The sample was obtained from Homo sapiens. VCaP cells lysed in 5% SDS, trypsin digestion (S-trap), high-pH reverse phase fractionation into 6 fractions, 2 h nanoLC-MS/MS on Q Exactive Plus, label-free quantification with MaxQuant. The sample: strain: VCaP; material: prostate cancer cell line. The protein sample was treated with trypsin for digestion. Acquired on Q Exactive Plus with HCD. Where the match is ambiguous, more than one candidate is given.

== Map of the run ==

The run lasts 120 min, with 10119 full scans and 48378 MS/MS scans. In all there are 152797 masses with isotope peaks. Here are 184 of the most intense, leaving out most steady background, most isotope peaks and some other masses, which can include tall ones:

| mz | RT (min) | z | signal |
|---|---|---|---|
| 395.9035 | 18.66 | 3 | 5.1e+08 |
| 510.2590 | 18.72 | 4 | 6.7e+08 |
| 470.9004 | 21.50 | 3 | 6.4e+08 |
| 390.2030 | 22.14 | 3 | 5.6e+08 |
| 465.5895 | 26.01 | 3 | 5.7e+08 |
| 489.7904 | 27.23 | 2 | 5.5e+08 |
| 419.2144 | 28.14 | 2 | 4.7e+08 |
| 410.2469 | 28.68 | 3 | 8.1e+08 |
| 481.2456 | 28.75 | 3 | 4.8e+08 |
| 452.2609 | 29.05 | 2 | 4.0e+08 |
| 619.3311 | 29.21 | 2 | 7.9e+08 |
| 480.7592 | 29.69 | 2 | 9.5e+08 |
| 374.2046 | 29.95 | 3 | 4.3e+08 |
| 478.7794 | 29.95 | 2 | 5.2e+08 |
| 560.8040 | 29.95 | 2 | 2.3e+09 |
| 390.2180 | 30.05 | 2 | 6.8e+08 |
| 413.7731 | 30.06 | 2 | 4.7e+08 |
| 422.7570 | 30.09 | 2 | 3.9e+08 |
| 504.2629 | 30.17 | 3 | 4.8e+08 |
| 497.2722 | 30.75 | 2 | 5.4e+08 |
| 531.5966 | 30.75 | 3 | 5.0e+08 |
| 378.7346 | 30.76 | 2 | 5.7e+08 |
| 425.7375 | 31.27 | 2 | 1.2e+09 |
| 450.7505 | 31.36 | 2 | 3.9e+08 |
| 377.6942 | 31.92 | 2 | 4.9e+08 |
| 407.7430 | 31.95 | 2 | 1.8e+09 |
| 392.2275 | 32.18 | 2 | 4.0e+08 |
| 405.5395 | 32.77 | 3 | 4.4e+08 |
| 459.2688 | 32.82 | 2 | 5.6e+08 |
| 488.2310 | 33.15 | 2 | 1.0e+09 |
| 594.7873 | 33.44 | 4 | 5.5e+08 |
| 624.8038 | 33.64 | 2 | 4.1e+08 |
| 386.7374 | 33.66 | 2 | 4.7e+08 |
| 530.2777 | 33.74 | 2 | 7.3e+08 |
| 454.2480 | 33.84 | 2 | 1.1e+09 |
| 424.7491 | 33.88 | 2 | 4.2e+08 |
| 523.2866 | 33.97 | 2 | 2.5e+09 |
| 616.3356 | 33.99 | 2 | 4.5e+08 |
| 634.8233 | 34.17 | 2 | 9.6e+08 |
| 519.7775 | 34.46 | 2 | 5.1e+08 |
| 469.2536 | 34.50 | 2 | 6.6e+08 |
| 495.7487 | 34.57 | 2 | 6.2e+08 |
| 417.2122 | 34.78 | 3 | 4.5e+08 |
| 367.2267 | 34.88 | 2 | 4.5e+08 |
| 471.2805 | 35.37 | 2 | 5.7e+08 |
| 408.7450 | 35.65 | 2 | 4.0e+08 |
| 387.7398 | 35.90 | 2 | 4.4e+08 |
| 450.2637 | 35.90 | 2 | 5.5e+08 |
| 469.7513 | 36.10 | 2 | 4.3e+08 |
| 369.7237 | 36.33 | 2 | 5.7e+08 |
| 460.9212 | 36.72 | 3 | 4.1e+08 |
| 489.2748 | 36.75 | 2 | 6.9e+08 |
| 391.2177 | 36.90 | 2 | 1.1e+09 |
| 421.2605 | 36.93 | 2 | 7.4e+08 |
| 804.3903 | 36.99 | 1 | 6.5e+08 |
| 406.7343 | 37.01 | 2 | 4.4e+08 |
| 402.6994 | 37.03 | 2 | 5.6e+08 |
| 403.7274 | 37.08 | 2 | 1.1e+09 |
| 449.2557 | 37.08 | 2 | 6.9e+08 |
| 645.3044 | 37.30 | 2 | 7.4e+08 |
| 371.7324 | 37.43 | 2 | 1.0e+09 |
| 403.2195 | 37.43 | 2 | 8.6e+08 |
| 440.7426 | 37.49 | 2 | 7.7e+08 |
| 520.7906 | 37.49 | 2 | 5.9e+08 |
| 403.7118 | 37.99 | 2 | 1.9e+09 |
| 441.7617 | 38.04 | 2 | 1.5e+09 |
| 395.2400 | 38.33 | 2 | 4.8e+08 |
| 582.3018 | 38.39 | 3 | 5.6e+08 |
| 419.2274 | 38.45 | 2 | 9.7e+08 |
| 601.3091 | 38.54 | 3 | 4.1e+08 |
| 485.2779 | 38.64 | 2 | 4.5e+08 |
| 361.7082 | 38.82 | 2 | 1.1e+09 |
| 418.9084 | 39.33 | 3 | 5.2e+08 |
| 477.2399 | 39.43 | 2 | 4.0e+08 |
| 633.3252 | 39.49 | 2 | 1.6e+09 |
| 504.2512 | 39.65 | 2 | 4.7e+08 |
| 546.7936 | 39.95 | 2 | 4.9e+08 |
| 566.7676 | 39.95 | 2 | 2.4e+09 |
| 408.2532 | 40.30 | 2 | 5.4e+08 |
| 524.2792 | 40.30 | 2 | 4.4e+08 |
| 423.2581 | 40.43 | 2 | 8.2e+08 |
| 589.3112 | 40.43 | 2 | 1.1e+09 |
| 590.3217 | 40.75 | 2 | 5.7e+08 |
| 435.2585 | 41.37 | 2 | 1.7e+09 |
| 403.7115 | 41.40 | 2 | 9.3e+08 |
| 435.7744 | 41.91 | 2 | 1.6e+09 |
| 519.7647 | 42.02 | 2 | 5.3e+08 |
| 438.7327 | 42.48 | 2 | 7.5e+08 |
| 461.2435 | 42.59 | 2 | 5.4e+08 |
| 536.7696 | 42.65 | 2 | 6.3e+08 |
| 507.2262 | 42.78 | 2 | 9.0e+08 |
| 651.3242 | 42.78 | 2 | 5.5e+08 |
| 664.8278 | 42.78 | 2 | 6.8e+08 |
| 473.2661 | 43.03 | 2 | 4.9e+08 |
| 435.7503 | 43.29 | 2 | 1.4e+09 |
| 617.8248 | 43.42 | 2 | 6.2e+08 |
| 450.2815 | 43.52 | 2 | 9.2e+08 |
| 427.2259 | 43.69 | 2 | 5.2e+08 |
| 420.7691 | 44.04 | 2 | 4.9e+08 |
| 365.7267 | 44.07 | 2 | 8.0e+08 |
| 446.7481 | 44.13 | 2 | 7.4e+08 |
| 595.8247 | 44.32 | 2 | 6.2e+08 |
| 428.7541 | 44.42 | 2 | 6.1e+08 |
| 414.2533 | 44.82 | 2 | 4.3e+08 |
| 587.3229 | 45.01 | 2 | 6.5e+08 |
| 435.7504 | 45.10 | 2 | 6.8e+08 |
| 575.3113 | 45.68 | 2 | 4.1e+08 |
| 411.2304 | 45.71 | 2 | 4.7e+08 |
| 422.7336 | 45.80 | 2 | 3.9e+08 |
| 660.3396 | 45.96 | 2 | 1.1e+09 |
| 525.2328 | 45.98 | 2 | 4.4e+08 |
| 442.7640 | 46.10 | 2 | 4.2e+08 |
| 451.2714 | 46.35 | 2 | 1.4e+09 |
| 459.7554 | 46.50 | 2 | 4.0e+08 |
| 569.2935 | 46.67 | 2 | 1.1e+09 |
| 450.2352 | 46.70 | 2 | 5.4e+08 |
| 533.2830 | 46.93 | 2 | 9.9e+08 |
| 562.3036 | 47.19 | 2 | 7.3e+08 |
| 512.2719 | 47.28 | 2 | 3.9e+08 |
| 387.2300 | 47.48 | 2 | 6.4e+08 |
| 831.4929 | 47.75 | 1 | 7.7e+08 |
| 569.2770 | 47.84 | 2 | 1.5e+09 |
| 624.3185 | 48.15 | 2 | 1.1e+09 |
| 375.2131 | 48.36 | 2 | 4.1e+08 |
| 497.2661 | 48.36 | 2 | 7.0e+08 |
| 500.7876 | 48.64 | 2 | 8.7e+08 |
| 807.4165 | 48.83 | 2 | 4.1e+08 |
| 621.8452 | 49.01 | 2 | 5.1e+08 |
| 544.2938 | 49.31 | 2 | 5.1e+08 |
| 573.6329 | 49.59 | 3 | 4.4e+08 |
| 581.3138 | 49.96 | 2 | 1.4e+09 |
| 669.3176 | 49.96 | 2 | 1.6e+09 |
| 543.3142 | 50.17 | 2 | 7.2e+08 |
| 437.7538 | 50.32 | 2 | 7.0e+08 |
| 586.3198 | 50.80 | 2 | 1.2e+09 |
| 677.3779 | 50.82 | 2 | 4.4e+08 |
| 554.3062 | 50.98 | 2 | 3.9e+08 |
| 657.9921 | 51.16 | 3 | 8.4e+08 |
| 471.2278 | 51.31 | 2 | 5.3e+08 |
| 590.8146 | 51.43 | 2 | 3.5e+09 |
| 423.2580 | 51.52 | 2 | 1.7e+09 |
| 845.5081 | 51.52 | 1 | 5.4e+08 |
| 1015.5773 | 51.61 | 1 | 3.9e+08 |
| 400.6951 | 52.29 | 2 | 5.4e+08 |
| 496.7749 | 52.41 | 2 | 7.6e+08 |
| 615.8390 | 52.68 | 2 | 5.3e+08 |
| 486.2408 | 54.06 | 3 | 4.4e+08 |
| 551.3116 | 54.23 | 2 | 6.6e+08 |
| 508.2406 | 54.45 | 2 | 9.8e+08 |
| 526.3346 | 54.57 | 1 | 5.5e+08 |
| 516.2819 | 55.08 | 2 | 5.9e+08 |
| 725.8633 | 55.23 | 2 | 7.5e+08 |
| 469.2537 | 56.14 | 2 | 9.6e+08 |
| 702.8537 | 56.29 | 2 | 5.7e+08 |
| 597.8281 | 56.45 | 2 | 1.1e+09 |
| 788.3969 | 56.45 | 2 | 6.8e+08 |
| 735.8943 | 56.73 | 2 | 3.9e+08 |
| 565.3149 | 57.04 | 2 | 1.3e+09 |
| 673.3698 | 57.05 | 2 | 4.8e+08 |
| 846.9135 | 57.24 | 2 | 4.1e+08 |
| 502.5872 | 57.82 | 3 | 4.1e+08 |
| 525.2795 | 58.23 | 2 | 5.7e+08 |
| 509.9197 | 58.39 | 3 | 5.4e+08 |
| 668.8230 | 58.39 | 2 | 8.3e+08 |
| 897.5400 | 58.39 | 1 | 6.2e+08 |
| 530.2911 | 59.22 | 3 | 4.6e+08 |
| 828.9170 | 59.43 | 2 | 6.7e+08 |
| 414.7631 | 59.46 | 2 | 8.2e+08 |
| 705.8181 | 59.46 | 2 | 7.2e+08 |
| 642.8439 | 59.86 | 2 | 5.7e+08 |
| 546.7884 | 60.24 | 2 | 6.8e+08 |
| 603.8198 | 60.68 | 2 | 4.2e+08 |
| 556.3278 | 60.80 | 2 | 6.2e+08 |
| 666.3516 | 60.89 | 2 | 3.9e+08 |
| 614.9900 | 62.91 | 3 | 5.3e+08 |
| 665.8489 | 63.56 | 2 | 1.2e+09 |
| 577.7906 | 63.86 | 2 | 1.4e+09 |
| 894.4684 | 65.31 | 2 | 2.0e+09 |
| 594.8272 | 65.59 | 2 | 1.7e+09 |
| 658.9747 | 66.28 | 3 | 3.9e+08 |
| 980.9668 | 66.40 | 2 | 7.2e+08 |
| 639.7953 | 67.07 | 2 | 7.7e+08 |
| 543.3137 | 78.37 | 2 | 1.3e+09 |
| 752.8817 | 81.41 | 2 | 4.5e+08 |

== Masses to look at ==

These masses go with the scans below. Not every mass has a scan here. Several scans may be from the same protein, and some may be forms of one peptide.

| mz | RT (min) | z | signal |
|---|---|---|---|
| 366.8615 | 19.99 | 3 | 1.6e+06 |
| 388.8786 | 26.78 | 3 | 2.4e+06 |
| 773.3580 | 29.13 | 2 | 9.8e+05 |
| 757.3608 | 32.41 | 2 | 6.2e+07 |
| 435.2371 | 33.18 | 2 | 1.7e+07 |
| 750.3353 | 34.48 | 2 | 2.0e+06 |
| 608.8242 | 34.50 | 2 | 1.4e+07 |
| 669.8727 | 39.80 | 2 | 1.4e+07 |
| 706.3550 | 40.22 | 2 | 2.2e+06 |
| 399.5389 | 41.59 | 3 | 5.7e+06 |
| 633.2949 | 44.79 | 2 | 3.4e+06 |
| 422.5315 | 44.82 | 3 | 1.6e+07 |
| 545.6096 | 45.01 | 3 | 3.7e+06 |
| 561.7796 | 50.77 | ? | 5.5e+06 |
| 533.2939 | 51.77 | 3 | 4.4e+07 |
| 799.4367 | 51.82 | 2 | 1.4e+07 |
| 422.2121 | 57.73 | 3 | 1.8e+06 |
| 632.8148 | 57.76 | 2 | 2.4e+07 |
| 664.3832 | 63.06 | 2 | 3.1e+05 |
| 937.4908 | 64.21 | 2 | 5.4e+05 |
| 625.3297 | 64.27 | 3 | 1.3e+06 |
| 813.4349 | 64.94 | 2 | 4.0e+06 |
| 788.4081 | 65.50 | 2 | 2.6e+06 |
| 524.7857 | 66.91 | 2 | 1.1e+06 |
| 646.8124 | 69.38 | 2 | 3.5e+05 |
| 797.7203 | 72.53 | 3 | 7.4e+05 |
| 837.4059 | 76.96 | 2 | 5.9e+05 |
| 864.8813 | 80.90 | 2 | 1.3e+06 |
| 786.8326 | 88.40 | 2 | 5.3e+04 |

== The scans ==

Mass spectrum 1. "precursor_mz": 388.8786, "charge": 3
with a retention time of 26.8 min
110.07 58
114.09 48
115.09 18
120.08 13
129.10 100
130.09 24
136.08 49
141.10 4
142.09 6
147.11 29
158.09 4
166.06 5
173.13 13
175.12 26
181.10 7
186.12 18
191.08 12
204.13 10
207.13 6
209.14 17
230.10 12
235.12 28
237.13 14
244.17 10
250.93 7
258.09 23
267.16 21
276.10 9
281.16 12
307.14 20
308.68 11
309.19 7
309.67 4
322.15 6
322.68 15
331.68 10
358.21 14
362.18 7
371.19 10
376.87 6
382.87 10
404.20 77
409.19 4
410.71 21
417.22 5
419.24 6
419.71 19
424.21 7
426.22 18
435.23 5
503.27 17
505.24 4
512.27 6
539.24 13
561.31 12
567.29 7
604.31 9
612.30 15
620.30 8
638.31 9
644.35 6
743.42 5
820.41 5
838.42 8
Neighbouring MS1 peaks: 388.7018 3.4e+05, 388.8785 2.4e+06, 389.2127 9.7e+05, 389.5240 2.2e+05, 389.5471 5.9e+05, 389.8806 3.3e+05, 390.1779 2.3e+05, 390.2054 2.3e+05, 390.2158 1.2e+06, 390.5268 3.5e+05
Best match: [+27.9949]-IGKPHTVPC[+57.0215]K
Chance of being right: 85%
Annotation: H immonium at 110.07, a_1 at 114.09, y_1-H2O at 129.10, y_1-NH3 at 130.09, b_1 at 142.09, y_1 at 147.11, b_2-H2O at 181.10, internal GK at 186.12, internal PC[+57.0215]-CO at 230.10, internal PH at 235.12, internal PC[+57.0215] at 258.09, b_5 2+ at 281.16, y_2 at 307.14, b_3-H2O at 309.19, b_6-H2O 2+ at 322.68, b_6 2+ at 331.68, y_6-H2O 2+ at 362.18, y_6 2+ at 371.19, prec-H2O 3+ at 382.87, y_3 at 404.20, y_7-H2O 2+ at 410.71, y_7 2+ at 419.71, internal PHTV at 435.23, y_4 at 503.27, y_9 2+ at 512.27, b_5 at 561.31, y_5 at 604.31, b_6-H2O at 644.35, b_7-H2O at 743.42, y_7-H2O at 820.41, y_7 at 838.42

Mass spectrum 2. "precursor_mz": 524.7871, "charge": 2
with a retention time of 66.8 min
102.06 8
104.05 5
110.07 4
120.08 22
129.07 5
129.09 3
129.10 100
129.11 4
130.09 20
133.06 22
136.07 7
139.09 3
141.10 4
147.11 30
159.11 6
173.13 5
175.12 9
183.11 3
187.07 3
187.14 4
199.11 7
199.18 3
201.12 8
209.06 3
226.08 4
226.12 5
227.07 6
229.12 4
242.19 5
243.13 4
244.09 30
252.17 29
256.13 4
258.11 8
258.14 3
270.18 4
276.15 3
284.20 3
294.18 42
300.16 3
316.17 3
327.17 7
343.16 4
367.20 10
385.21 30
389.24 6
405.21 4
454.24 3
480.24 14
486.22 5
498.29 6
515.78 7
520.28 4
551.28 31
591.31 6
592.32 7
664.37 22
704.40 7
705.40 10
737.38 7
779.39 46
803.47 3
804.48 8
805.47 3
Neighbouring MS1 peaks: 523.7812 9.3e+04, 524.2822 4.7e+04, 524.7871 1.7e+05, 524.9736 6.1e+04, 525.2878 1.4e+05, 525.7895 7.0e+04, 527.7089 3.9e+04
Best match: [+27.9949]-LKDIAGEFK
Chance of being right: 90%
Annotation: E immonium at 102.06, F immonium at 120.08, internal AG at 129.07, y_1-H2O at 129.10, y_1-NH3 at 130.09, y_1 at 147.11, internal GE at 187.07, internal DI-CO at 201.12, internal DI at 229.12, a_2 at 242.19, b_2-H2O at 252.17, internal AGE at 258.11, b_2 at 270.18, y_2 at 294.18, internal DIA at 300.16, b_3-H2O at 367.20, b_3 at 385.21, y_3-H2O at 405.21, y_8 2+ at 454.24, y_4 at 480.24, b_4 at 498.29, prec-H2O 2+ at 515.78, y_5 at 551.28, y_6 at 664.37, b_7-H2O at 737.38, y_7 at 779.39

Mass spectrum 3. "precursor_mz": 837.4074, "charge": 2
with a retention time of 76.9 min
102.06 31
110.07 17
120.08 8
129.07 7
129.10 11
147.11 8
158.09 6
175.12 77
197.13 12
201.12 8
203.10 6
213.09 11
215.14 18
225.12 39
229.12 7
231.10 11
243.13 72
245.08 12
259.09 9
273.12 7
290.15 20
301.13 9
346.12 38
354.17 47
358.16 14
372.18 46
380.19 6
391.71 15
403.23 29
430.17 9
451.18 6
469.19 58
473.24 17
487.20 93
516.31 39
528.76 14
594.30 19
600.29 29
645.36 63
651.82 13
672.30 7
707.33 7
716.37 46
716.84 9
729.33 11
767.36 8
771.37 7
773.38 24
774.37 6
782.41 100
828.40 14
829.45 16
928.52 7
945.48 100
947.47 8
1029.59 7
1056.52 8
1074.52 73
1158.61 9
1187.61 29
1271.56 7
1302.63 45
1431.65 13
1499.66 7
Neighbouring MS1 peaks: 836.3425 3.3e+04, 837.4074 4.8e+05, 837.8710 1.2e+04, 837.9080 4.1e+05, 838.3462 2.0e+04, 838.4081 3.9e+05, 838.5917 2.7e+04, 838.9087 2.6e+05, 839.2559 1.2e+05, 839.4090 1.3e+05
Best match: [+27.9949]-LTEDLEYHELLDR
Chance of being right: 90%
Annotation: E immonium at 102.06, H immonium at 110.07, y_1-NH3 at 158.09, y_1 at 175.12, internal DL-CO at 201.12, internal TE-CO at 203.10, internal TE-H2O at 213.09, a_2 at 215.14, b_2-H2O at 225.12, internal DL at 229.12, internal TE at 231.10, b_2 at 243.13, internal ED at 245.08, y_2-NH3 at 273.12, y_2 at 290.15, internal YH at 301.13, internal TED at 346.12, b_3-H2O at 354.17, internal EDL at 358.16, b_3 at 372.18, internal HEL at 380.19, y_6 2+ at 391.71, y_3 at 403.23, internal EYH at 430.17, b_4-H2O at 469.19, y_7 2+ at 473.24, b_4 at 487.20, y_4 at 516.31, y_8-H2O 2+ at 528.76, y_9 2+ at 594.30, b_5 at 600.29, y_5 at 645.36, y_10 2+ at 651.82, y_11-H2O 2+ at 707.33, b_6 at 729.33, y_6 at 782.41, prec-H2O 2+ at 828.40, y_7 at 945.48, y_8-H2O at 1056.52, y_8 at 1074.52, y_9 at 1187.61, y_10 at 1302.63, y_11 at 1431.65

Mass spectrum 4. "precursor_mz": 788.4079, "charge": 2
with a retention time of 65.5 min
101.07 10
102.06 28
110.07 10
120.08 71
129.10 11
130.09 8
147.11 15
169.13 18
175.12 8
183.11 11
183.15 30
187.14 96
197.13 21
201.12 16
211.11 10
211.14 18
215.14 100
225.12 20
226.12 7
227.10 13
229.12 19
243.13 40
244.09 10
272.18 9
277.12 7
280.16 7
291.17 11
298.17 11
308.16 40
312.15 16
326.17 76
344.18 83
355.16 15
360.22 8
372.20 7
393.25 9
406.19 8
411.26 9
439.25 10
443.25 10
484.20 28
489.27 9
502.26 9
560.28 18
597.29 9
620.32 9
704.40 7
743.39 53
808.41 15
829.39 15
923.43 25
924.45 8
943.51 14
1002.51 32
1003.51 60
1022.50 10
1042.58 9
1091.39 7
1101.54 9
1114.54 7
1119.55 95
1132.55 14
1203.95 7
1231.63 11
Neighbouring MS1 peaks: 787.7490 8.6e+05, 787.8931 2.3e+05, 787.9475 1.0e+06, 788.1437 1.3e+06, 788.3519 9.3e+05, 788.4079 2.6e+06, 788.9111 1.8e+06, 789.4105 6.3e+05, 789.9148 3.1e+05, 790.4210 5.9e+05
Best match: ELTLPVDSTTLDGSK
Chance of being right: 99%
Annotation: a_1 at 102.06, y_1-H2O at 129.10, y_1-NH3 at 130.09, y_1 at 147.11, internal PV-CO at 169.13, internal LP-CO at 183.15, internal PV at 197.13, internal LD-CO at 201.12, internal LP at 211.14, a_2 at 215.14, b_2-H2O at 225.12, internal LD at 229.12, b_2 at 243.13, y_3 at 291.17, internal PVD at 312.15, b_3-H2O at 326.17, b_3 at 344.18, y_4 at 406.19, internal TLPV at 411.26, b_4-H2O at 439.25, y_11 2+ at 560.28, y_6 at 620.32, y_8 at 808.41, y_9 at 923.43, y_10 at 1022.50, y_11-H2O at 1101.54, y_11 at 1119.55

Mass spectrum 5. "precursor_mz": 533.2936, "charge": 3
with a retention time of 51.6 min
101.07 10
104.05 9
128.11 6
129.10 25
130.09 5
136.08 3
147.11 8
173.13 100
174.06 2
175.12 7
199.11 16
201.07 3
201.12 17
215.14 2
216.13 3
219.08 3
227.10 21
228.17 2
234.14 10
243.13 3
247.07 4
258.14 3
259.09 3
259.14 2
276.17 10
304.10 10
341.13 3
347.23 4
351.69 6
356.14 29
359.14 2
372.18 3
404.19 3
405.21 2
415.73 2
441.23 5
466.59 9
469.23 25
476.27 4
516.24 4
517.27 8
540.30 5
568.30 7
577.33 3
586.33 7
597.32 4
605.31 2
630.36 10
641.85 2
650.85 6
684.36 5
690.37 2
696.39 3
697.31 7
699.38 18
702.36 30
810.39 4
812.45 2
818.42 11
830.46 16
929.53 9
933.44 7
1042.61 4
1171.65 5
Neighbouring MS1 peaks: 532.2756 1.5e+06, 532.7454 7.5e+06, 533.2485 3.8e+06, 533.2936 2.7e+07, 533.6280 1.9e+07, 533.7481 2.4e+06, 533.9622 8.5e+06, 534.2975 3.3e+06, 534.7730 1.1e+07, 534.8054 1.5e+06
Best match: TVPEELVKPEELSK
Chance of being right: 99%
Annotation: y_1-H2O at 129.10, y_1-NH3 at 130.09, y_1 at 147.11, a_2 at 173.13, internal PE-CO at 199.11, b_2 at 201.12, internal EL-CO at 215.14, y_2-H2O at 216.13, internal PE at 227.10, internal VK at 228.17, y_2 at 234.14, internal EL at 243.13, internal EE at 259.09, y_3 at 347.23, y_6 2+ at 351.69, internal PEE at 356.14, internal EEL at 372.18, y_7 2+ at 415.73, y_12 3+ at 466.59, internal PEEL at 469.23, y_4 at 476.27, internal PEELV at 568.30, y_10-H2O 2+ at 577.33, y_10 2+ at 586.33, y_5 at 605.31, y_11-H2O 2+ at 641.85, y_11 2+ at 650.85, y_6-H2O at 684.36, y_12-H2O 2+ at 690.37, internal PEELVK at 696.39, y_12 2+ at 699.38, y_6 at 702.36, y_7-H2O at 812.45, y_7 at 830.46, y_8 at 929.53, y_9 at 1042.61, y_10 at 1171.65

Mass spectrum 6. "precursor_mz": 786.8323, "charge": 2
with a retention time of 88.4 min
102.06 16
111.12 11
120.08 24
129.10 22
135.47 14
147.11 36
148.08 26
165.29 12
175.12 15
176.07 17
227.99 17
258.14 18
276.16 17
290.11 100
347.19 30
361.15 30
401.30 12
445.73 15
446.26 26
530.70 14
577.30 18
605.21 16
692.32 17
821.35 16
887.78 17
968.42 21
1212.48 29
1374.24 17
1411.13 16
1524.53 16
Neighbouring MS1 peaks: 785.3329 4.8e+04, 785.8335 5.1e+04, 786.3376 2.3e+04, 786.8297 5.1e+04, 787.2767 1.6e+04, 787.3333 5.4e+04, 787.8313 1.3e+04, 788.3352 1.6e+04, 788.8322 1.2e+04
Best match: [+27.9949]-FNADEFEDMVAEK
Chance of being right: 90%
Annotation: E immonium at 102.06, F immonium at 120.08, y_1-H2O at 129.10, y_1 at 147.11, a_1 at 148.08, b_1 at 176.07, y_2-H2O at 258.14, y_2 at 276.16, b_2 at 290.11, y_3 at 347.19, b_3 at 361.15, y_4 at 446.26, y_5 at 577.30, y_6 at 692.32, y_7 at 821.35, y_8 at 968.42

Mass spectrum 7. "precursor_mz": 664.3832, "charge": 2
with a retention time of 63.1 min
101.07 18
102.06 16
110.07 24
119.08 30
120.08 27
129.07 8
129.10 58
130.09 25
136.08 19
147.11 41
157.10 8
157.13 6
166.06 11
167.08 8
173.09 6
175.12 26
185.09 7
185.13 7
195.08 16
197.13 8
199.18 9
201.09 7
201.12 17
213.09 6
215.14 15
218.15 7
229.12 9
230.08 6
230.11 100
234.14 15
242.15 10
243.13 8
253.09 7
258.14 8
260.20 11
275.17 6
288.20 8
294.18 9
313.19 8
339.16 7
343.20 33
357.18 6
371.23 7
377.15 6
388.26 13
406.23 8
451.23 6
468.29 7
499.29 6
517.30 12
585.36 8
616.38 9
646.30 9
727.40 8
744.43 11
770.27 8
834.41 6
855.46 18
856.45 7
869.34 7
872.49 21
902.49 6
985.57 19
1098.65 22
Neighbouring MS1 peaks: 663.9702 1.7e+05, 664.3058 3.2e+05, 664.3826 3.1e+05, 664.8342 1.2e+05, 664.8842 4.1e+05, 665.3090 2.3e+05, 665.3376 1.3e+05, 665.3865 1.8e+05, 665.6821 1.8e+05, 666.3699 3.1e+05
Best match: TQLIQQVEQLK
Chance of being right: 99%
Annotation: Q immonium at 101.07, E immonium at 102.06, y_1-H2O at 129.10, y_1-NH3 at 130.09, y_1 at 147.11, b_2-NH3 at 213.09, b_2 at 230.11, y_2 at 260.20, internal QVE-H2O at 339.16, b_3 at 343.20, internal QVE at 357.18, y_3-NH3 at 371.23, y_3 at 388.26, y_4-H2O at 499.29, y_4 at 517.30, y_6-NH3 at 727.40, y_6 at 744.43, y_7-NH3 at 855.46, y_7 at 872.49, y_8 at 985.57, y_9 at 1098.65

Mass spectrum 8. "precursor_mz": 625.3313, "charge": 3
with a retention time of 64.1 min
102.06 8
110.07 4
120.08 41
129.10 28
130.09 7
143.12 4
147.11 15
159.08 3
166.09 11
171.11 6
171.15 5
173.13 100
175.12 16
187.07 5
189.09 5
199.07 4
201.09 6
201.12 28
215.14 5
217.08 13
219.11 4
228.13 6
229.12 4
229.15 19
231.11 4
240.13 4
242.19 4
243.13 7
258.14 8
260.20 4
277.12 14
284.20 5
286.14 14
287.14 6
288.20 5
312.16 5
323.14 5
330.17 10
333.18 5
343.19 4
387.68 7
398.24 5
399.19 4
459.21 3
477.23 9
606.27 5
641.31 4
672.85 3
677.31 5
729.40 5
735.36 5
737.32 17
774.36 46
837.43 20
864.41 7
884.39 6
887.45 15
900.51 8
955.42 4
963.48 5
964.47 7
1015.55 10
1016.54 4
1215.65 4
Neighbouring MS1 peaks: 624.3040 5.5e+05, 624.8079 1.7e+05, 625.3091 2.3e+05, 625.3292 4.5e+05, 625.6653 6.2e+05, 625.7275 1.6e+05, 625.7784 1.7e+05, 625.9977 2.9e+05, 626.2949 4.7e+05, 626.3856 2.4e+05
Best match: SLSELESLKLPAESNEK
Chance of being right: 98%
Annotation: E immonium at 102.06, y_1-H2O at 129.10, y_1-NH3 at 130.09, y_1 at 147.11, a_2 at 173.13, internal SE-CO at 189.09, internal SE-H2O at 199.07, internal AE at 201.09, b_2 at 201.12, internal EL-CO at 215.14, internal SE at 217.08, internal LK at 242.19, internal EL at 243.13, y_2-H2O at 258.14, internal LSE-H2O at 312.16, internal LSE at 330.17, y_7 2+ at 387.68, b_4-H2O at 399.19, internal SELE at 459.21, y_4 at 477.23, y_5 at 606.27, b_6-H2O at 641.31, y_12 2+ at 672.85, y_6 at 677.31, y_13 2+ at 729.40, y_7 at 774.36, y_15 2+ at 837.43, y_8 at 887.45, y_9 at 1015.55, y_11 at 1215.65

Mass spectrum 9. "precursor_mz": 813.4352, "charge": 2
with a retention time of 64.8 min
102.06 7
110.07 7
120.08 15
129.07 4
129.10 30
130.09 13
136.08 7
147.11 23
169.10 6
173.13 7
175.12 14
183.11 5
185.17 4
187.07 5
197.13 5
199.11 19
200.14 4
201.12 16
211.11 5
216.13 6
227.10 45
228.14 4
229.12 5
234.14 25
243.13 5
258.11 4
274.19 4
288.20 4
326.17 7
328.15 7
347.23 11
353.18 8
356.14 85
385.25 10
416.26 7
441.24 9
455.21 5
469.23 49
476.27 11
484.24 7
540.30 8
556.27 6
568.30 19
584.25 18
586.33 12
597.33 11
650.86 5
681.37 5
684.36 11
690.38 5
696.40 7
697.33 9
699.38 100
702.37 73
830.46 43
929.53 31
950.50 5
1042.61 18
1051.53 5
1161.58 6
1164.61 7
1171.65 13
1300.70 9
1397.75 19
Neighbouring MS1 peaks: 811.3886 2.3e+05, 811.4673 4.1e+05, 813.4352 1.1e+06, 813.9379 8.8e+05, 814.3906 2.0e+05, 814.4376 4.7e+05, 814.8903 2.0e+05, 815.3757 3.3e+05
Compared with scan 5, this peptide measures about 28.00 Da heavier. The peaks in common include scan 5's y_6, y_7, y_8, y_9, y_10, y_10 2+, y_11 2+ and y_12 2+. Shifted by that mass: that scan's b_2 to 229.12.
Best match: [+27.9949]-TVPEELVKPEELSK
Chance of being right: 85%
Annotation: a_1 at 102.06, y_1-H2O at 129.10, y_1-NH3 at 130.09, y_1 at 147.11, internal VP at 197.13, internal PE-CO at 199.11, a_2 at 201.12, b_2-H2O at 211.11, y_2-H2O at 216.13, internal PE at 227.10, b_2 at 229.12, y_2 at 234.14, internal EL at 243.13, b_3 at 326.17, y_3 at 347.23, internal PEE at 356.14, b_4 at 455.21, internal PEEL at 469.23, y_4 at 476.27, internal KPEE at 484.24, internal PEELV at 568.30, b_5 at 584.25, y_10 2+ at 586.33, y_11 2+ at 650.86, y_6-H2O at 684.36, y_12-H2O 2+ at 690.38, internal PEELVK at 696.40, y_12 2+ at 699.38, y_6 at 702.37, y_7 at 830.46, y_8 at 929.53, y_9 at 1042.61, y_10 at 1171.65, y_11 at 1300.70, y_12 at 1397.75

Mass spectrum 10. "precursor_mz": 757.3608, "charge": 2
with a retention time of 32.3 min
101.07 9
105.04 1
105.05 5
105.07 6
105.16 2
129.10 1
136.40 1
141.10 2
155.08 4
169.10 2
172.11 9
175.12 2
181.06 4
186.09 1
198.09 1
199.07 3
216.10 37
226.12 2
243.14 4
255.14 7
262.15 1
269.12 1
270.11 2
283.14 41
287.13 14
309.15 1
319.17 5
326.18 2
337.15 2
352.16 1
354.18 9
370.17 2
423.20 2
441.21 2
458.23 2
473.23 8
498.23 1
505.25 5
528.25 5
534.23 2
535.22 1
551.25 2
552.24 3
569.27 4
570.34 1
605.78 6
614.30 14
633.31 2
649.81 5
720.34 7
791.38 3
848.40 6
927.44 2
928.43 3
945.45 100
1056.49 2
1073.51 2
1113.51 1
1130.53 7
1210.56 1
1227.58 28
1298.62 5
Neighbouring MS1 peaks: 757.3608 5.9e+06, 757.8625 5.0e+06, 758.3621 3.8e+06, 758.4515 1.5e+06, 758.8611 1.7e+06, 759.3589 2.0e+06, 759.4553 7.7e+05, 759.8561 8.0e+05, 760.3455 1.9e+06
Best match: SQAPGQPGASQWGSR
Chance of being right: 99%
Annotation: Q immonium at 101.07, internal AP-CO at 141.10, internal PG at 155.08, internal AP at 169.10, y_1 at 175.12, internal GQ at 186.09, b_2-H2O at 198.09, b_2-NH3 at 199.07, b_2 at 216.10, internal QP at 226.12, y_2 at 262.15, b_3-H2O at 269.12, b_3-NH3 at 270.11, internal PGQ at 283.14, b_3 at 287.13, y_3 at 319.17, internal QAPG at 354.18, b_5-H2O at 423.20, b_5 at 441.21, y_9 2+ at 473.23, y_4 at 505.25, y_10-H2O 2+ at 528.25, b_6-H2O at 551.25, b_6-NH3 at 552.24, b_6 at 569.27, y_12-NH3 2+ at 605.78, y_12 2+ at 614.30, y_5 at 633.31, y_13 2+ at 649.81, y_6 at 720.34, y_7 at 791.38, y_8 at 848.40, y_9-H2O at 927.44, y_9-NH3 at 928.43, y_9 at 945.45, y_10-NH3 at 1056.49, y_10 at 1073.51, y_11-NH3 at 1113.51, y_11 at 1130.53, y_12-NH3 at 1210.56, y_12 at 1227.58, y_13 at 1298.62

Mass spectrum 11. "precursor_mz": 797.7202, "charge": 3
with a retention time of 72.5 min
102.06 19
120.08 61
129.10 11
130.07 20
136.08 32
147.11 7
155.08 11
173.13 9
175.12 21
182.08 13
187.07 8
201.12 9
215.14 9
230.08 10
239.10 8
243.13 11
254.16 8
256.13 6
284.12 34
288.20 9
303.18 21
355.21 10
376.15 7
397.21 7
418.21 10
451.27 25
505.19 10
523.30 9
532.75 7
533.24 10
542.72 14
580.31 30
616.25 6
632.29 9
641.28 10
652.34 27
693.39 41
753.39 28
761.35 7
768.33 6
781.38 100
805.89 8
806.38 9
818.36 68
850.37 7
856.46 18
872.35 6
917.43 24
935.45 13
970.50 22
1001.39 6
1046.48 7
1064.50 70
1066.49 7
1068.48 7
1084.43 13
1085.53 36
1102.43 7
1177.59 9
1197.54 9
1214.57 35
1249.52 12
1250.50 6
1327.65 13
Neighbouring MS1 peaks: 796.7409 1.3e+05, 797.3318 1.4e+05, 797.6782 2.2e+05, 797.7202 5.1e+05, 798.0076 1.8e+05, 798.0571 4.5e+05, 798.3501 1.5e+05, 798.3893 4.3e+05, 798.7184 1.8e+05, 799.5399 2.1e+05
Best match: RPTPAEEPGELEDNYLEYLR
Chance of being right: 99%
Annotation: E immonium at 102.06, Y immonium at 136.08, internal PG at 155.08, y_1 at 175.12, internal GE at 187.07, internal EL-CO at 215.14, internal DN at 230.08, internal EL at 243.13, b_2 at 254.16, internal EPG at 284.12, y_2 at 288.20, b_3 at 355.21, internal PGEL at 397.21, y_3 at 451.27, b_5 at 523.30, b_10 2+ at 532.75, y_4 at 580.31, internal PGELED at 641.28, b_6 at 652.34, y_5 at 693.39, a_7 at 753.39, b_7 at 781.38, y_13 2+ at 805.89, y_13 2+ isotope at 806.38, y_6 at 856.46, b_9 at 935.45, y_7 at 970.50, b_10-H2O at 1046.48, b_10 at 1064.50, y_8 at 1085.53, b_11 at 1177.59, y_9-NH3 at 1197.54, y_9 at 1214.57, y_10 at 1327.65

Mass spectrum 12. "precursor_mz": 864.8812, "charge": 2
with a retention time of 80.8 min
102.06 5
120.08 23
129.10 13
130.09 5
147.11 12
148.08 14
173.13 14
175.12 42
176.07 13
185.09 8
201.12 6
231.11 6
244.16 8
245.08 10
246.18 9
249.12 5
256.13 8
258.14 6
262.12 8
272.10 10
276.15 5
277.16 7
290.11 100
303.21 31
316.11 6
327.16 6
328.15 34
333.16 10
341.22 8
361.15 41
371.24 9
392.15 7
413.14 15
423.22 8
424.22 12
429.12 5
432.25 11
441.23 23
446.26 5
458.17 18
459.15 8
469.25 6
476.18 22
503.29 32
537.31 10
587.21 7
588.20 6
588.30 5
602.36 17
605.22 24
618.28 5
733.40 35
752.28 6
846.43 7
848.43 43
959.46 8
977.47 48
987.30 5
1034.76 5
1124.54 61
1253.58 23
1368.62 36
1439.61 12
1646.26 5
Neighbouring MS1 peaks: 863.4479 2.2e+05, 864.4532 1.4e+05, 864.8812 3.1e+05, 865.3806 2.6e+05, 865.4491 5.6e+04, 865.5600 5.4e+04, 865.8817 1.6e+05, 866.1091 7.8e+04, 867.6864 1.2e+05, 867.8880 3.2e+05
Relative to scan 6, the neutral mass is about 156.10 Da heavier. Recurring here: that scan's b_1, b_2 and b_3. Shifted by that mass: that scan's y_1 to 303.21 (y_2 here), y_2 to 432.25 (y_3 here), y_3 to 503.29 (y_4 here), y_4 to 602.36 (y_5 here), y_5 to 733.40 (y_6 here).
Best match: [+27.9949]-FNADEFEDMVAEKR
Chance of being right: 90%
Annotation: E immonium at 102.06, F immonium at 120.08, a_1 at 148.08, y_1 at 175.12, b_1 at 176.07, internal MV at 231.11, internal DE at 245.08, internal EK at 258.14, a_2 at 262.12, b_2-H2O at 272.10, b_2 at 290.11, y_2 at 303.21, internal ADE at 316.11, a_3 at 333.16, b_3 at 361.15, internal DEF at 392.15, y_3 at 432.25, b_4-H2O at 458.17, b_4-NH3 at 459.15, b_4 at 476.18, y_4 at 503.29, b_5-H2O at 587.21, b_5-NH3 at 588.20, y_5 at 602.36, b_5 at 605.22, y_6 at 733.40, b_6 at 752.28, y_7 at 848.43, y_8-H2O at 959.46, y_8 at 977.47, y_9 at 1124.54, y_10 at 1253.58, y_11 at 1368.62

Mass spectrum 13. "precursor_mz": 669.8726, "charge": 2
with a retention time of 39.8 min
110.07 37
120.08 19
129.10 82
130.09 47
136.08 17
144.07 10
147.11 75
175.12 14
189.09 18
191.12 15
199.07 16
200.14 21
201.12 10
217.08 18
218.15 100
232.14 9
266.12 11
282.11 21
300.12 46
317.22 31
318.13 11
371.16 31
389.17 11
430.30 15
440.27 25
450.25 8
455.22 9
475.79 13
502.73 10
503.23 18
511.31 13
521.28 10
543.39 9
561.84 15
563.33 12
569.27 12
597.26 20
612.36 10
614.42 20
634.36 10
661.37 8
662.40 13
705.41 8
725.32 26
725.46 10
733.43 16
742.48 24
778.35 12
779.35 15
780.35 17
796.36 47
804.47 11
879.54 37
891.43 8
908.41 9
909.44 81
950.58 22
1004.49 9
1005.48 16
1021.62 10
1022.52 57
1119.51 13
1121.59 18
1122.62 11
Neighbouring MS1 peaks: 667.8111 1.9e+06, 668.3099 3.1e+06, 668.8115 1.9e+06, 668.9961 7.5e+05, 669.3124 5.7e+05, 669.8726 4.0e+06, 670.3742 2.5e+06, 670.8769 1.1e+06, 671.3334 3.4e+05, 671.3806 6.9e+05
Best match: DTTAAHQALLVAK
Chance of being right: 99%
Annotation: H immonium at 110.07, y_1-H2O at 129.10, y_1-NH3 at 130.09, y_1 at 147.11, a_2 at 189.09, b_2-H2O at 199.07, y_2-H2O at 200.14, y_2-NH3 at 201.12, b_2 at 217.08, y_2 at 218.15, internal HQ at 266.12, b_3-H2O at 300.12, y_3 at 317.22, b_3 at 318.13, b_4-H2O at 371.16, b_4 at 389.17, y_4 at 430.30, y_8 2+ at 440.27, internal HQAL at 450.25, b_9 2+ at 455.22, y_9 2+ at 475.79, y_10 2+ at 511.31, y_5 at 543.39, y_11 2+ at 561.84, a_6 at 569.27, b_6 at 597.26, y_12 2+ at 612.36, y_6 at 614.42, b_7 at 725.32, y_7-NH3 at 725.46, y_7 at 742.48, b_8-H2O at 778.35, b_8 at 796.36, y_8 at 879.54, b_9-H2O at 891.43, b_9 at 909.44, y_9 at 950.58, y_10 at 1021.62, b_10 at 1022.52, b_11 at 1121.59

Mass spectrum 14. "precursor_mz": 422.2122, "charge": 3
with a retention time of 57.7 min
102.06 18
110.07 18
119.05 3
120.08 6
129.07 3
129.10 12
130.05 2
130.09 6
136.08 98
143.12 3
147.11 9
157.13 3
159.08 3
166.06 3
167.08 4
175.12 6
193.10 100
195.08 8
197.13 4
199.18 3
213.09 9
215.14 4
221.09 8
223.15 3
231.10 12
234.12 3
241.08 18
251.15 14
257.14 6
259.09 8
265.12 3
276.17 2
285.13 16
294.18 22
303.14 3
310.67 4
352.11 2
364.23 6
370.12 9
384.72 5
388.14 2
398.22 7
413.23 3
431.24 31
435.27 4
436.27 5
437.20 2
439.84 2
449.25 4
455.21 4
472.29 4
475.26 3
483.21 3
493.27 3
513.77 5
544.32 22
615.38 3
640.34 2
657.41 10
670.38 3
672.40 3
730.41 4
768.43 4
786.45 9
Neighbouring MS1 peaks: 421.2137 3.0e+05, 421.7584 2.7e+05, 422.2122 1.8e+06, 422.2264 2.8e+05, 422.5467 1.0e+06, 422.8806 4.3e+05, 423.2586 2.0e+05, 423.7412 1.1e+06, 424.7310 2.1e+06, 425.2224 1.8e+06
Best match: GYEEEIIHFK
Chance of being right: 99%
Annotation: E immonium at 102.06, H immonium at 110.07, F immonium at 120.08, y_1-H2O at 129.10, y_1-NH3 at 130.09, Y immonium at 136.08, y_1 at 147.11, a_2 at 193.10, b_2 at 221.09, internal IH-CO at 223.15, internal EE-CO at 231.10, internal EE-H2O at 241.08, internal IH at 251.15, internal HF-CO at 257.14, internal EE at 259.09, y_2-H2O at 276.17, internal HF at 285.13, y_2 at 294.18, internal IIH at 364.23, internal EEE-H2O at 370.12, y_6-H2O 2+ at 384.72, internal EEE at 388.14, internal IHF at 398.22, y_3-H2O at 413.23, y_3 at 431.24, y_7-H2O 2+ at 449.25, internal EIIH at 493.27, y_8-H2O 2+ at 513.77, y_4 at 544.32, y_5 at 657.41, y_6-H2O at 768.43, y_6 at 786.45

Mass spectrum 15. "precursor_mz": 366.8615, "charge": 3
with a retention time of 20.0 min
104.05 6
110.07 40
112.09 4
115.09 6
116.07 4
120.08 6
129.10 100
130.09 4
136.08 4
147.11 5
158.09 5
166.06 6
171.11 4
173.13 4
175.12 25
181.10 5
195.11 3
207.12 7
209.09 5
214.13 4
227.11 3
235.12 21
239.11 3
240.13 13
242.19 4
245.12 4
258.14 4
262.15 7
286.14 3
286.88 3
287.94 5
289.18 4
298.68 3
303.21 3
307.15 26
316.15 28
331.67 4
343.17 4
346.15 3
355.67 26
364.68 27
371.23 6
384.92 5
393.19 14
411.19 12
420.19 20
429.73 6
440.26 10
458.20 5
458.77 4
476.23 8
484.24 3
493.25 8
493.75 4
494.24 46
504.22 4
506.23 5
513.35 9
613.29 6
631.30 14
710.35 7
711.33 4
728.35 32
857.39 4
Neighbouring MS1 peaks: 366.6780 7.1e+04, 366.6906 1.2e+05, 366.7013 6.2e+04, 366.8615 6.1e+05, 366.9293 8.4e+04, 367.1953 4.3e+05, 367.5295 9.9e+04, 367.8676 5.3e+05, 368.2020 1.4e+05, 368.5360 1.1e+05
Best match: LKEPHTMSR
Chance of being right: 99%
Annotation: M immonium at 104.05, H immonium at 110.07, R-NH3 immonium at 112.09, y_1-NH3 at 158.09, y_1 at 175.12, internal PH-CO at 207.12, internal PH at 235.12, internal HT at 239.11, internal KE-H2O at 240.13, b_2 at 242.19, y_2-NH3 at 245.12, internal KE at 258.14, y_2 at 262.15, y_5-H2O 2+ at 307.15, y_5 2+ at 316.15, y_6-H2O 2+ at 355.67, y_6 2+ at 364.68, b_3 at 371.23, y_3 at 393.19, y_7-H2O 2+ at 420.19, y_4-H2O at 476.23, y_8-H2O 2+ at 484.24, y_8 2+ at 493.25, y_4 at 494.24, y_5-H2O at 613.29, y_5 at 631.30, y_6-NH3 at 711.33, y_6 at 728.35, y_7 at 857.39

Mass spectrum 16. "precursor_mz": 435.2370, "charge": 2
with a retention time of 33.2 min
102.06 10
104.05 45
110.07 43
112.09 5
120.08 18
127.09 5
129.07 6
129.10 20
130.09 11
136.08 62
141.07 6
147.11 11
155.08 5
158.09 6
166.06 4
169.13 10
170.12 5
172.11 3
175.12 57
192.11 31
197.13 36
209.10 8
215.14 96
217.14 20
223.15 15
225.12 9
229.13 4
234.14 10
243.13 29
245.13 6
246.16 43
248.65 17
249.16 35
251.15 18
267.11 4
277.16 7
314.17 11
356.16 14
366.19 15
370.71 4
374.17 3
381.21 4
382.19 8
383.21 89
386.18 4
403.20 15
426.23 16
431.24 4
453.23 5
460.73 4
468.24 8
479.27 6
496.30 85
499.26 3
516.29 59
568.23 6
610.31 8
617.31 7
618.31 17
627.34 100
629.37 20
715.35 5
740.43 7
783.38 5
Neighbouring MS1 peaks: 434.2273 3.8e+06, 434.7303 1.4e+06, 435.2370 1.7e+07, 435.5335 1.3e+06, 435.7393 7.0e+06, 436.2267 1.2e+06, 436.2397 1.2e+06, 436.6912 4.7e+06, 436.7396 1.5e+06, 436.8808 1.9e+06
Best match: ELMLHAR
Chance of being right: 99%
Annotation: a_1 at 102.06, M immonium at 104.05, H immonium at 110.07, R-NH3 immonium at 112.09, y_1-NH3 at 158.09, y_1 at 175.12, internal HA at 209.10, a_2 at 215.14, internal LM-CO at 217.14, internal LH-CO at 223.15, b_2-H2O at 225.12, y_2-NH3 at 229.13, b_2 at 243.13, internal LM at 245.13, y_2 at 246.16, y_4 2+ at 248.65, internal LH at 251.15, y_5 2+ at 314.17, b_3-H2O at 356.16, y_3-NH3 at 366.19, y_6 2+ at 370.71, b_3 at 374.17, internal MLH at 382.19, y_3 at 383.21, prec-H2O 2+ at 426.23, internal MLHA at 453.23, y_4-NH3 at 479.27, y_4 at 496.30, y_5-NH3 at 610.31, y_5 at 627.34, y_6 at 740.43

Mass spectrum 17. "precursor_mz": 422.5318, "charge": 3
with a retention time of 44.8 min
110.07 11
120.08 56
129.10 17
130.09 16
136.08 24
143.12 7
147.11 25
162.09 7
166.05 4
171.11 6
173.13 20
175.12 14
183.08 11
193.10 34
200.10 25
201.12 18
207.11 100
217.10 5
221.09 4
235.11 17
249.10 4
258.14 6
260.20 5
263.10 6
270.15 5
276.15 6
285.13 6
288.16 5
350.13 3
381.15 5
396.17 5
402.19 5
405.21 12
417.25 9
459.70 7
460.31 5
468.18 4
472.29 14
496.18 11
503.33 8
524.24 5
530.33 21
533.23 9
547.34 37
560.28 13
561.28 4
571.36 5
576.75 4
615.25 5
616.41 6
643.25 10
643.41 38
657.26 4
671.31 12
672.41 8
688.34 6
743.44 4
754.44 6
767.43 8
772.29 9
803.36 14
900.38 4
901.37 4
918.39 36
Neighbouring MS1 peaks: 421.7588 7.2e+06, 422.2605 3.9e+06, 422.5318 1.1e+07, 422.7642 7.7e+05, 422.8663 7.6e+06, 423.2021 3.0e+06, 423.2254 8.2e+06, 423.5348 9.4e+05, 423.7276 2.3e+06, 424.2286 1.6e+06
Best match: ISFDDQHFEK
Chance of being right: 99%
Annotation: H immonium at 110.07, F immonium at 120.08, y_1-H2O at 129.10, y_1-NH3 at 130.09, y_1 at 147.11, a_2 at 173.13, b_2 at 201.12, y_2-H2O at 258.14, y_2 at 276.15, internal SFD at 350.13, internal DQH at 381.15, y_6 2+ at 402.19, y_3-H2O at 405.21, y_7 2+ at 459.70, internal DDQH at 496.18, y_8 2+ at 533.23, y_4 at 560.28, y_9 2+ at 576.75, y_5-NH3 at 671.31, y_5 at 688.34, y_6 at 803.36, y_7-H2O at 900.38, y_7-NH3 at 901.37, y_7 at 918.39

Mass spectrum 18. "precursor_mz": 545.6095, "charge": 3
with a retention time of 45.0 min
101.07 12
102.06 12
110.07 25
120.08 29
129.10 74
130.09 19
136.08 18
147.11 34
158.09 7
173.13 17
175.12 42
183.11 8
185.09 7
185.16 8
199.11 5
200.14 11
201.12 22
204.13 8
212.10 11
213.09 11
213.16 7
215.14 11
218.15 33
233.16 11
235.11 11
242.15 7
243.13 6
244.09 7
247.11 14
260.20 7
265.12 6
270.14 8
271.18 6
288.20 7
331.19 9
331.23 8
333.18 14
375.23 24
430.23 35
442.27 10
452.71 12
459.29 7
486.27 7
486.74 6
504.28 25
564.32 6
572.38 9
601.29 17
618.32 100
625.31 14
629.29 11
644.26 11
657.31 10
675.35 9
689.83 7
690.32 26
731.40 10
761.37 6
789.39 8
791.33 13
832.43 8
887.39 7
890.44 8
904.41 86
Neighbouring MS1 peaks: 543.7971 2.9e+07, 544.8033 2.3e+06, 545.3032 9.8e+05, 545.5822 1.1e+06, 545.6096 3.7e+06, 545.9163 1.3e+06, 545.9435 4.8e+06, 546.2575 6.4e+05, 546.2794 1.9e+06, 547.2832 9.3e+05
Best match: LFREENDINESIR
Chance of being right: 99%
Annotation: E immonium at 102.06, F immonium at 120.08, y_1-NH3 at 158.09, y_1 at 175.12, a_2 at 233.16, y_2-NH3 at 271.18, y_2 at 288.20, y_3 at 375.23, b_7 2+ at 452.71, y_4-H2O at 486.27, y_4 at 504.28, y_5-NH3 at 601.29, y_5 at 618.32, b_5 at 675.35, y_6 at 731.40, y_12 2+ at 761.37, b_6 at 789.39, b_7-NH3 at 887.39, b_7 at 904.41

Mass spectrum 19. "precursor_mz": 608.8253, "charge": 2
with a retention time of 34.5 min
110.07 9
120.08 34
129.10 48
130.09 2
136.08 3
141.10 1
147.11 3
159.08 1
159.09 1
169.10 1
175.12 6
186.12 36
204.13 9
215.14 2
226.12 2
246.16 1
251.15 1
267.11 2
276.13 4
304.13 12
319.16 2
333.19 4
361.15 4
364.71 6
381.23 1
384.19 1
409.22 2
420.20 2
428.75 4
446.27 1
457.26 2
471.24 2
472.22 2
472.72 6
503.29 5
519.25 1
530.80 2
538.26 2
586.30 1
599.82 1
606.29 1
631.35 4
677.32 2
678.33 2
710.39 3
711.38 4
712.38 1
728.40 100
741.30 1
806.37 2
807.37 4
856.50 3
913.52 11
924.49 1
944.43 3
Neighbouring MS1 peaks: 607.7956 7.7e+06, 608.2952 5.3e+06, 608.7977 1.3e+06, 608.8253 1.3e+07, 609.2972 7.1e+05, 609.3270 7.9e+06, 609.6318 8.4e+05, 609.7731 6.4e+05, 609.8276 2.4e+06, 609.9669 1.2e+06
Best match: [+27.9949]-GAFGKPQGTVAR
Chance of being right: 90%
Annotation: F immonium at 120.08, internal GT at 159.08, y_1 at 175.12, internal GK at 186.12, internal PQ at 226.12, y_2 at 246.16, a_3 at 276.13, b_3 at 304.13, internal FGK at 333.19, b_4 at 361.15, y_7 2+ at 364.71, internal PQGT at 384.19, y_8 2+ at 428.75, y_4 at 446.27, y_9 2+ at 457.26, b_5-H2O at 471.24, b_5-NH3 at 472.22, y_5 at 503.29, y_10 2+ at 530.80, b_6 at 586.30, prec-H2O 2+ at 599.82, y_6 at 631.35, y_7-H2O at 710.39, y_7-NH3 at 711.38, y_7 at 728.40, y_8 at 856.50, y_9 at 913.52

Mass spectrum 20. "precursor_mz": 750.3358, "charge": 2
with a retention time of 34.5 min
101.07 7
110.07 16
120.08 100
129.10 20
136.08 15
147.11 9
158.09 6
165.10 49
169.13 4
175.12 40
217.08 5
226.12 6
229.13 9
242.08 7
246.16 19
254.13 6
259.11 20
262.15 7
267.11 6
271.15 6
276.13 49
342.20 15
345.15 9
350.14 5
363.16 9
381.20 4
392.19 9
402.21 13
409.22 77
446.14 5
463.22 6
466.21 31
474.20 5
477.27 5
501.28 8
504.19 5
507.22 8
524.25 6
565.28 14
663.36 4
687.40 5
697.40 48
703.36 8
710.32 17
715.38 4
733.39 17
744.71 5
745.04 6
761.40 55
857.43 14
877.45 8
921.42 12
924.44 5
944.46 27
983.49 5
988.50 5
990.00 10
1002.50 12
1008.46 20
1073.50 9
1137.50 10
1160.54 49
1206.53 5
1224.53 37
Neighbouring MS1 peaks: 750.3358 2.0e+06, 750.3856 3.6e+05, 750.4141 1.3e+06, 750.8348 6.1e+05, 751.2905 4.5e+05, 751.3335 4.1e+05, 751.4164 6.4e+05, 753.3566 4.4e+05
Best match: FQSESC[+57.0215]PVVGM[+15.9949]SR
Chance of being right: 99%
Annotation: Q immonium at 101.07, F immonium at 120.08, y_1-NH3 at 158.09, y_1 at 175.12, internal SE at 217.08, b_2-NH3 at 259.11, y_2 at 262.15, b_2 at 276.13, b_3-H2O at 345.15, b_3 at 363.16, y_7 2+ at 381.20, y_4-CH4SO at 402.21, y_4 at 466.21, b_4-H2O at 474.20, y_5-CH4SO at 501.28, y_5 at 565.28, y_7-CH4SO at 697.40, y_7 at 761.40, y_8-CH4SO at 857.43, y_8 at 921.42, y_9-CH4SO at 944.46, y_9 at 1008.46, y_10-CH4SO at 1073.50, y_10 at 1137.50, y_11-CH4SO at 1160.54, y_11-H2O at 1206.53, y_11 at 1224.53

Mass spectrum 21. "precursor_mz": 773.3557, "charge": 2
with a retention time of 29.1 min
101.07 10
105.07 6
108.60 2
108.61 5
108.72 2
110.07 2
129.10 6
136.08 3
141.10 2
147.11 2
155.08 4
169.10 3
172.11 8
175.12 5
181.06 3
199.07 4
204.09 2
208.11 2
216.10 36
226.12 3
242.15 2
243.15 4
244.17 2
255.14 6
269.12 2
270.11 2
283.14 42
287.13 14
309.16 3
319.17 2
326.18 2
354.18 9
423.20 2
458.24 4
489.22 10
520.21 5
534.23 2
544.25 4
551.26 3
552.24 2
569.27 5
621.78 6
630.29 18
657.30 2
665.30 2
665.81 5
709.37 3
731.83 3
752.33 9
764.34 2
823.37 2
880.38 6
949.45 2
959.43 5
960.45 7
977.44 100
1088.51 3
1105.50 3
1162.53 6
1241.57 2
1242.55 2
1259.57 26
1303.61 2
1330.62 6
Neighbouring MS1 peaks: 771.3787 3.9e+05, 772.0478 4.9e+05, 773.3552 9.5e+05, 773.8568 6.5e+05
Against scan 10, the neutral mass is about 31.99 Da heavier. The peaks in common include that scan's b_2, b_3, b_6, y_1 and y_3. Moved by the same mass: scan 10's y_5 to 665.30, y_6 to 752.33, y_7 to 823.37, y_8 to 880.38, y_9 to 977.44.
Best match: SQAPGQPGASQW[+31.9898]GSR
Chance of being right: 85%
Annotation: Q immonium at 101.07, internal AP-CO at 141.10, internal PG at 155.08, internal AP at 169.10, y_1 at 175.12, b_2-NH3 at 199.07, b_2 at 216.10, internal QP at 226.12, b_3-H2O at 269.12, b_3-NH3 at 270.11, internal PGQ at 283.14, b_3 at 287.13, y_3 at 319.17, internal QAPG at 354.18, b_5-H2O at 423.20, y_9 2+ at 489.22, y_4-NH3 at 520.21, y_10-H2O 2+ at 544.25, b_6-H2O at 551.26, b_6-NH3 at 552.24, b_6 at 569.27, y_12-NH3 2+ at 621.78, y_12 2+ at 630.29, y_13-NH3 2+ at 657.30, y_5 at 665.30, y_13 2+ at 665.81, y_6 at 752.33, y_7 at 823.37, y_8 at 880.38, y_9-H2O at 959.43, y_9 at 977.44, y_10 at 1105.50, y_11 at 1162.53, y_12-H2O at 1241.57, y_12-NH3 at 1242.55, y_12 at 1259.57, y_13 at 1330.62

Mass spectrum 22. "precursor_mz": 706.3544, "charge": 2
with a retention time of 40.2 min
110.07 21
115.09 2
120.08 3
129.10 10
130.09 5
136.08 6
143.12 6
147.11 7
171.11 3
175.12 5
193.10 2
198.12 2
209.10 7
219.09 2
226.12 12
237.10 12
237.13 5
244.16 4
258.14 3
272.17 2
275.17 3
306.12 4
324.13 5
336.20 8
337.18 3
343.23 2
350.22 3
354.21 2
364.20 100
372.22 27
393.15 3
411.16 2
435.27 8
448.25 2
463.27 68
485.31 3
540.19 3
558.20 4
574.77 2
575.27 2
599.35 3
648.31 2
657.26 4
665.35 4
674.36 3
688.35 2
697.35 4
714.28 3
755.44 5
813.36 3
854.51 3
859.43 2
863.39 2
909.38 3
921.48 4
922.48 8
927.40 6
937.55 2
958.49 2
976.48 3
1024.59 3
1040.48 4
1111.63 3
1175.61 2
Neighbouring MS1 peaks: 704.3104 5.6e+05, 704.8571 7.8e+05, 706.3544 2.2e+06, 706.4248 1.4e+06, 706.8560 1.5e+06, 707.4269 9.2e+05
Best match: [+27.9949]-AHSSM[+15.9949]VGVNLPQK
Chance of being right: 90%
Annotation: H immonium at 110.07, y_1-H2O at 129.10, y_1-NH3 at 130.09, y_1 at 147.11, a_2 at 209.10, b_2-H2O at 219.09, b_2 at 237.10, y_2-NH3 at 258.14, y_2 at 275.17, b_3-H2O at 306.12, b_3 at 324.13, y_3-H2O at 354.21, y_3 at 372.22, b_4-H2O at 393.15, b_4 at 411.16, y_4 at 485.31, b_5-H2O at 540.19, b_5 at 558.20, y_5 at 599.35, prec-CH4SO 2+ at 674.36, prec-H2O 2+ at 697.35, b_7 at 714.28, y_7 at 755.44, b_8 at 813.36, y_8 at 854.51, b_9-CH4SO at 863.39, b_9-H2O at 909.38, b_9 at 927.40, y_9-CH4SO at 937.55, b_10-CH4SO at 976.48, b_10 at 1040.48, y_11 at 1175.61

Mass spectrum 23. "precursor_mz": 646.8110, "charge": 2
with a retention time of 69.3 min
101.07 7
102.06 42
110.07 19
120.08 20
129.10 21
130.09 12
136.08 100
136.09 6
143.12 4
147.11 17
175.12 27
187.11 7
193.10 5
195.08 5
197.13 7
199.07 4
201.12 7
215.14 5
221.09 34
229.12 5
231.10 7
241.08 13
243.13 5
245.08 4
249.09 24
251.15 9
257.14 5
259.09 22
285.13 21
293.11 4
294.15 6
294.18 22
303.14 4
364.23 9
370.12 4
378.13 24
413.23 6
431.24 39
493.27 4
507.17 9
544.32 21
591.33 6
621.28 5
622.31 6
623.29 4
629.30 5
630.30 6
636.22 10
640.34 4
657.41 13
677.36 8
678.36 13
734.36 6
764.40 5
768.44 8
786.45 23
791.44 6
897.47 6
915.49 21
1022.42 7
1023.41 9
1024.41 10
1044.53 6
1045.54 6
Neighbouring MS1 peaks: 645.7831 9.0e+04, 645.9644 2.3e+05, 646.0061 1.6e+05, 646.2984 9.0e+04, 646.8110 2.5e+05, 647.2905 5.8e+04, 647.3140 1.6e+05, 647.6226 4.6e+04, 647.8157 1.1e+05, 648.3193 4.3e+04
Compared with scan 14, this peptide measures about 27.99 Da heavier. Recurring here: that scan's y_1, y_2, y_3, y_4, y_5 and y_6. Shifted by that mass: that scan's b_2 to 249.09.
Best match: [+27.9949]-GYEEEIIHFK
Chance of being right: 90%
Annotation: E immonium at 102.06, H immonium at 110.07, F immonium at 120.08, y_1-H2O at 129.10, y_1-NH3 at 130.09, Y immonium at 136.08, y_1 at 147.11, internal EI-CO at 215.14, a_2 at 221.09, internal EE-CO at 231.10, internal EE-H2O at 241.08, internal EI at 243.13, b_2 at 249.09, internal IH at 251.15, internal HF-CO at 257.14, internal EE at 259.09, internal HF at 285.13, internal YE at 293.11, y_2 at 294.18, internal IIH at 364.23, b_3 at 378.13, y_3-H2O at 413.23, y_3 at 431.24, internal EIIH at 493.27, b_4 at 507.17, y_4 at 544.32, b_5 at 636.22, y_5 at 657.41, y_6-H2O at 768.44, y_6 at 786.45, y_7-H2O at 897.47, y_7 at 915.49, y_8 at 1044.53, y_8 isotope at 1045.54

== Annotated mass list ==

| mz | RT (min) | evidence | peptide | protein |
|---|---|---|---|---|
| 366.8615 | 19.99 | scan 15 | LKEPHTMSR | GDPD1 |
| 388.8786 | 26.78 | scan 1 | [+27.9949]-IGKPHTVPC[+57.0215]K | RPS2 |
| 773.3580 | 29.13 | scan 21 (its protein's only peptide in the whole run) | SQAPGQPGASQW[+31.9898]GSR | DAZAP1 (rests on one peptide) |
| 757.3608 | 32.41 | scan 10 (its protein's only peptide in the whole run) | SQAPGQPGASQWGSR | DAZAP1 (rests on one peptide) |
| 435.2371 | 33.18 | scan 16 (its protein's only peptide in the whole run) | ELMLHAR | ATRAID (rests on one peptide) |
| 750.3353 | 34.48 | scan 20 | FQSESC[+57.0215]PVVGM[+15.9949]SR | KIF1A |
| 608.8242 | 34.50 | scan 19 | [+27.9949]-GAFGKPQGTVAR | RPL10 (or a close relative) |
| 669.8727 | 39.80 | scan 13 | DTTAAHQALLVAK | SLC12A7 |
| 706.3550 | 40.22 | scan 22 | [+27.9949]-AHSSM[+15.9949]VGVNLPQK | PGK1 |
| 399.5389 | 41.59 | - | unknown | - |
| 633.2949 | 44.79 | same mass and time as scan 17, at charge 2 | ISFDDQHFEK | KIF1A |
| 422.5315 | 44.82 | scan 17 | ISFDDQHFEK | KIF1A |
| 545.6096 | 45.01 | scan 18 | LFREENDINESIR | MYO5C |
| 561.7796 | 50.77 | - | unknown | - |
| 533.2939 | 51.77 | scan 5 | TVPEELVKPEELSK | PRPF19 |
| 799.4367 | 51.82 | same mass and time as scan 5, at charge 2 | TVPEELVKPEELSK | PRPF19 |
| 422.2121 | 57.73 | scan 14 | GYEEEIIHFK | RAD50 |
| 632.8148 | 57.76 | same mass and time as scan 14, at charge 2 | GYEEEIIHFK | RAD50 |
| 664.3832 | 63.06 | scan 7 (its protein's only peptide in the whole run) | TQLIQQVEQLK | MAFB (rests on one peptide) |
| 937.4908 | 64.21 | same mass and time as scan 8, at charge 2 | SLSELESLKLPAESNEK | OSBP |
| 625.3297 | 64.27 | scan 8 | SLSELESLKLPAESNEK | OSBP |
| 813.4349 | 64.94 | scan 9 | [+27.9949]-TVPEELVKPEELSK | PRPF19 |
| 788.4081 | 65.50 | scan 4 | ELTLPVDSTTLDGSK | KIAA0319L |
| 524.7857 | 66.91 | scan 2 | [+27.9949]-LKDIAGEFK | ATL3 |
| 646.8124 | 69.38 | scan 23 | [+27.9949]-GYEEEIIHFK | RAD50 |
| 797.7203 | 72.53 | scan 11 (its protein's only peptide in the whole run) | RPTPAEEPGELEDNYLEYLR | FHIP1B (rests on one peptide) |
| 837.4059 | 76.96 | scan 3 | [+27.9949]-LTEDLEYHELLDR | OSBP |
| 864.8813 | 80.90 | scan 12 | [+27.9949]-FNADEFEDMVAEKR | RPL10 |
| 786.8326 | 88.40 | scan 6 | [+27.9949]-FNADEFEDMVAEK | RPL10 |

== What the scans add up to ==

- Scans 3 and 8: 2 peptides of Oxysterol-binding protein 1 (OSBP, P22059). These scans cover residues 238-254 and 450-462 of its 807 residues.
- Scans 6, 12 and 19: 3 peptides of Large ribosomal subunit protein uL16 (RPL10, P27635). These scans cover residues 117-128 and 176-189 of its 214 residues. 1 of the peptides could also come from a close relative.
- Scans 17 and 20: 2 peptides of Kinesin-like protein KIF1A (KIF1A, Q12756). These scans cover residues 911-933 of its 1690 residues.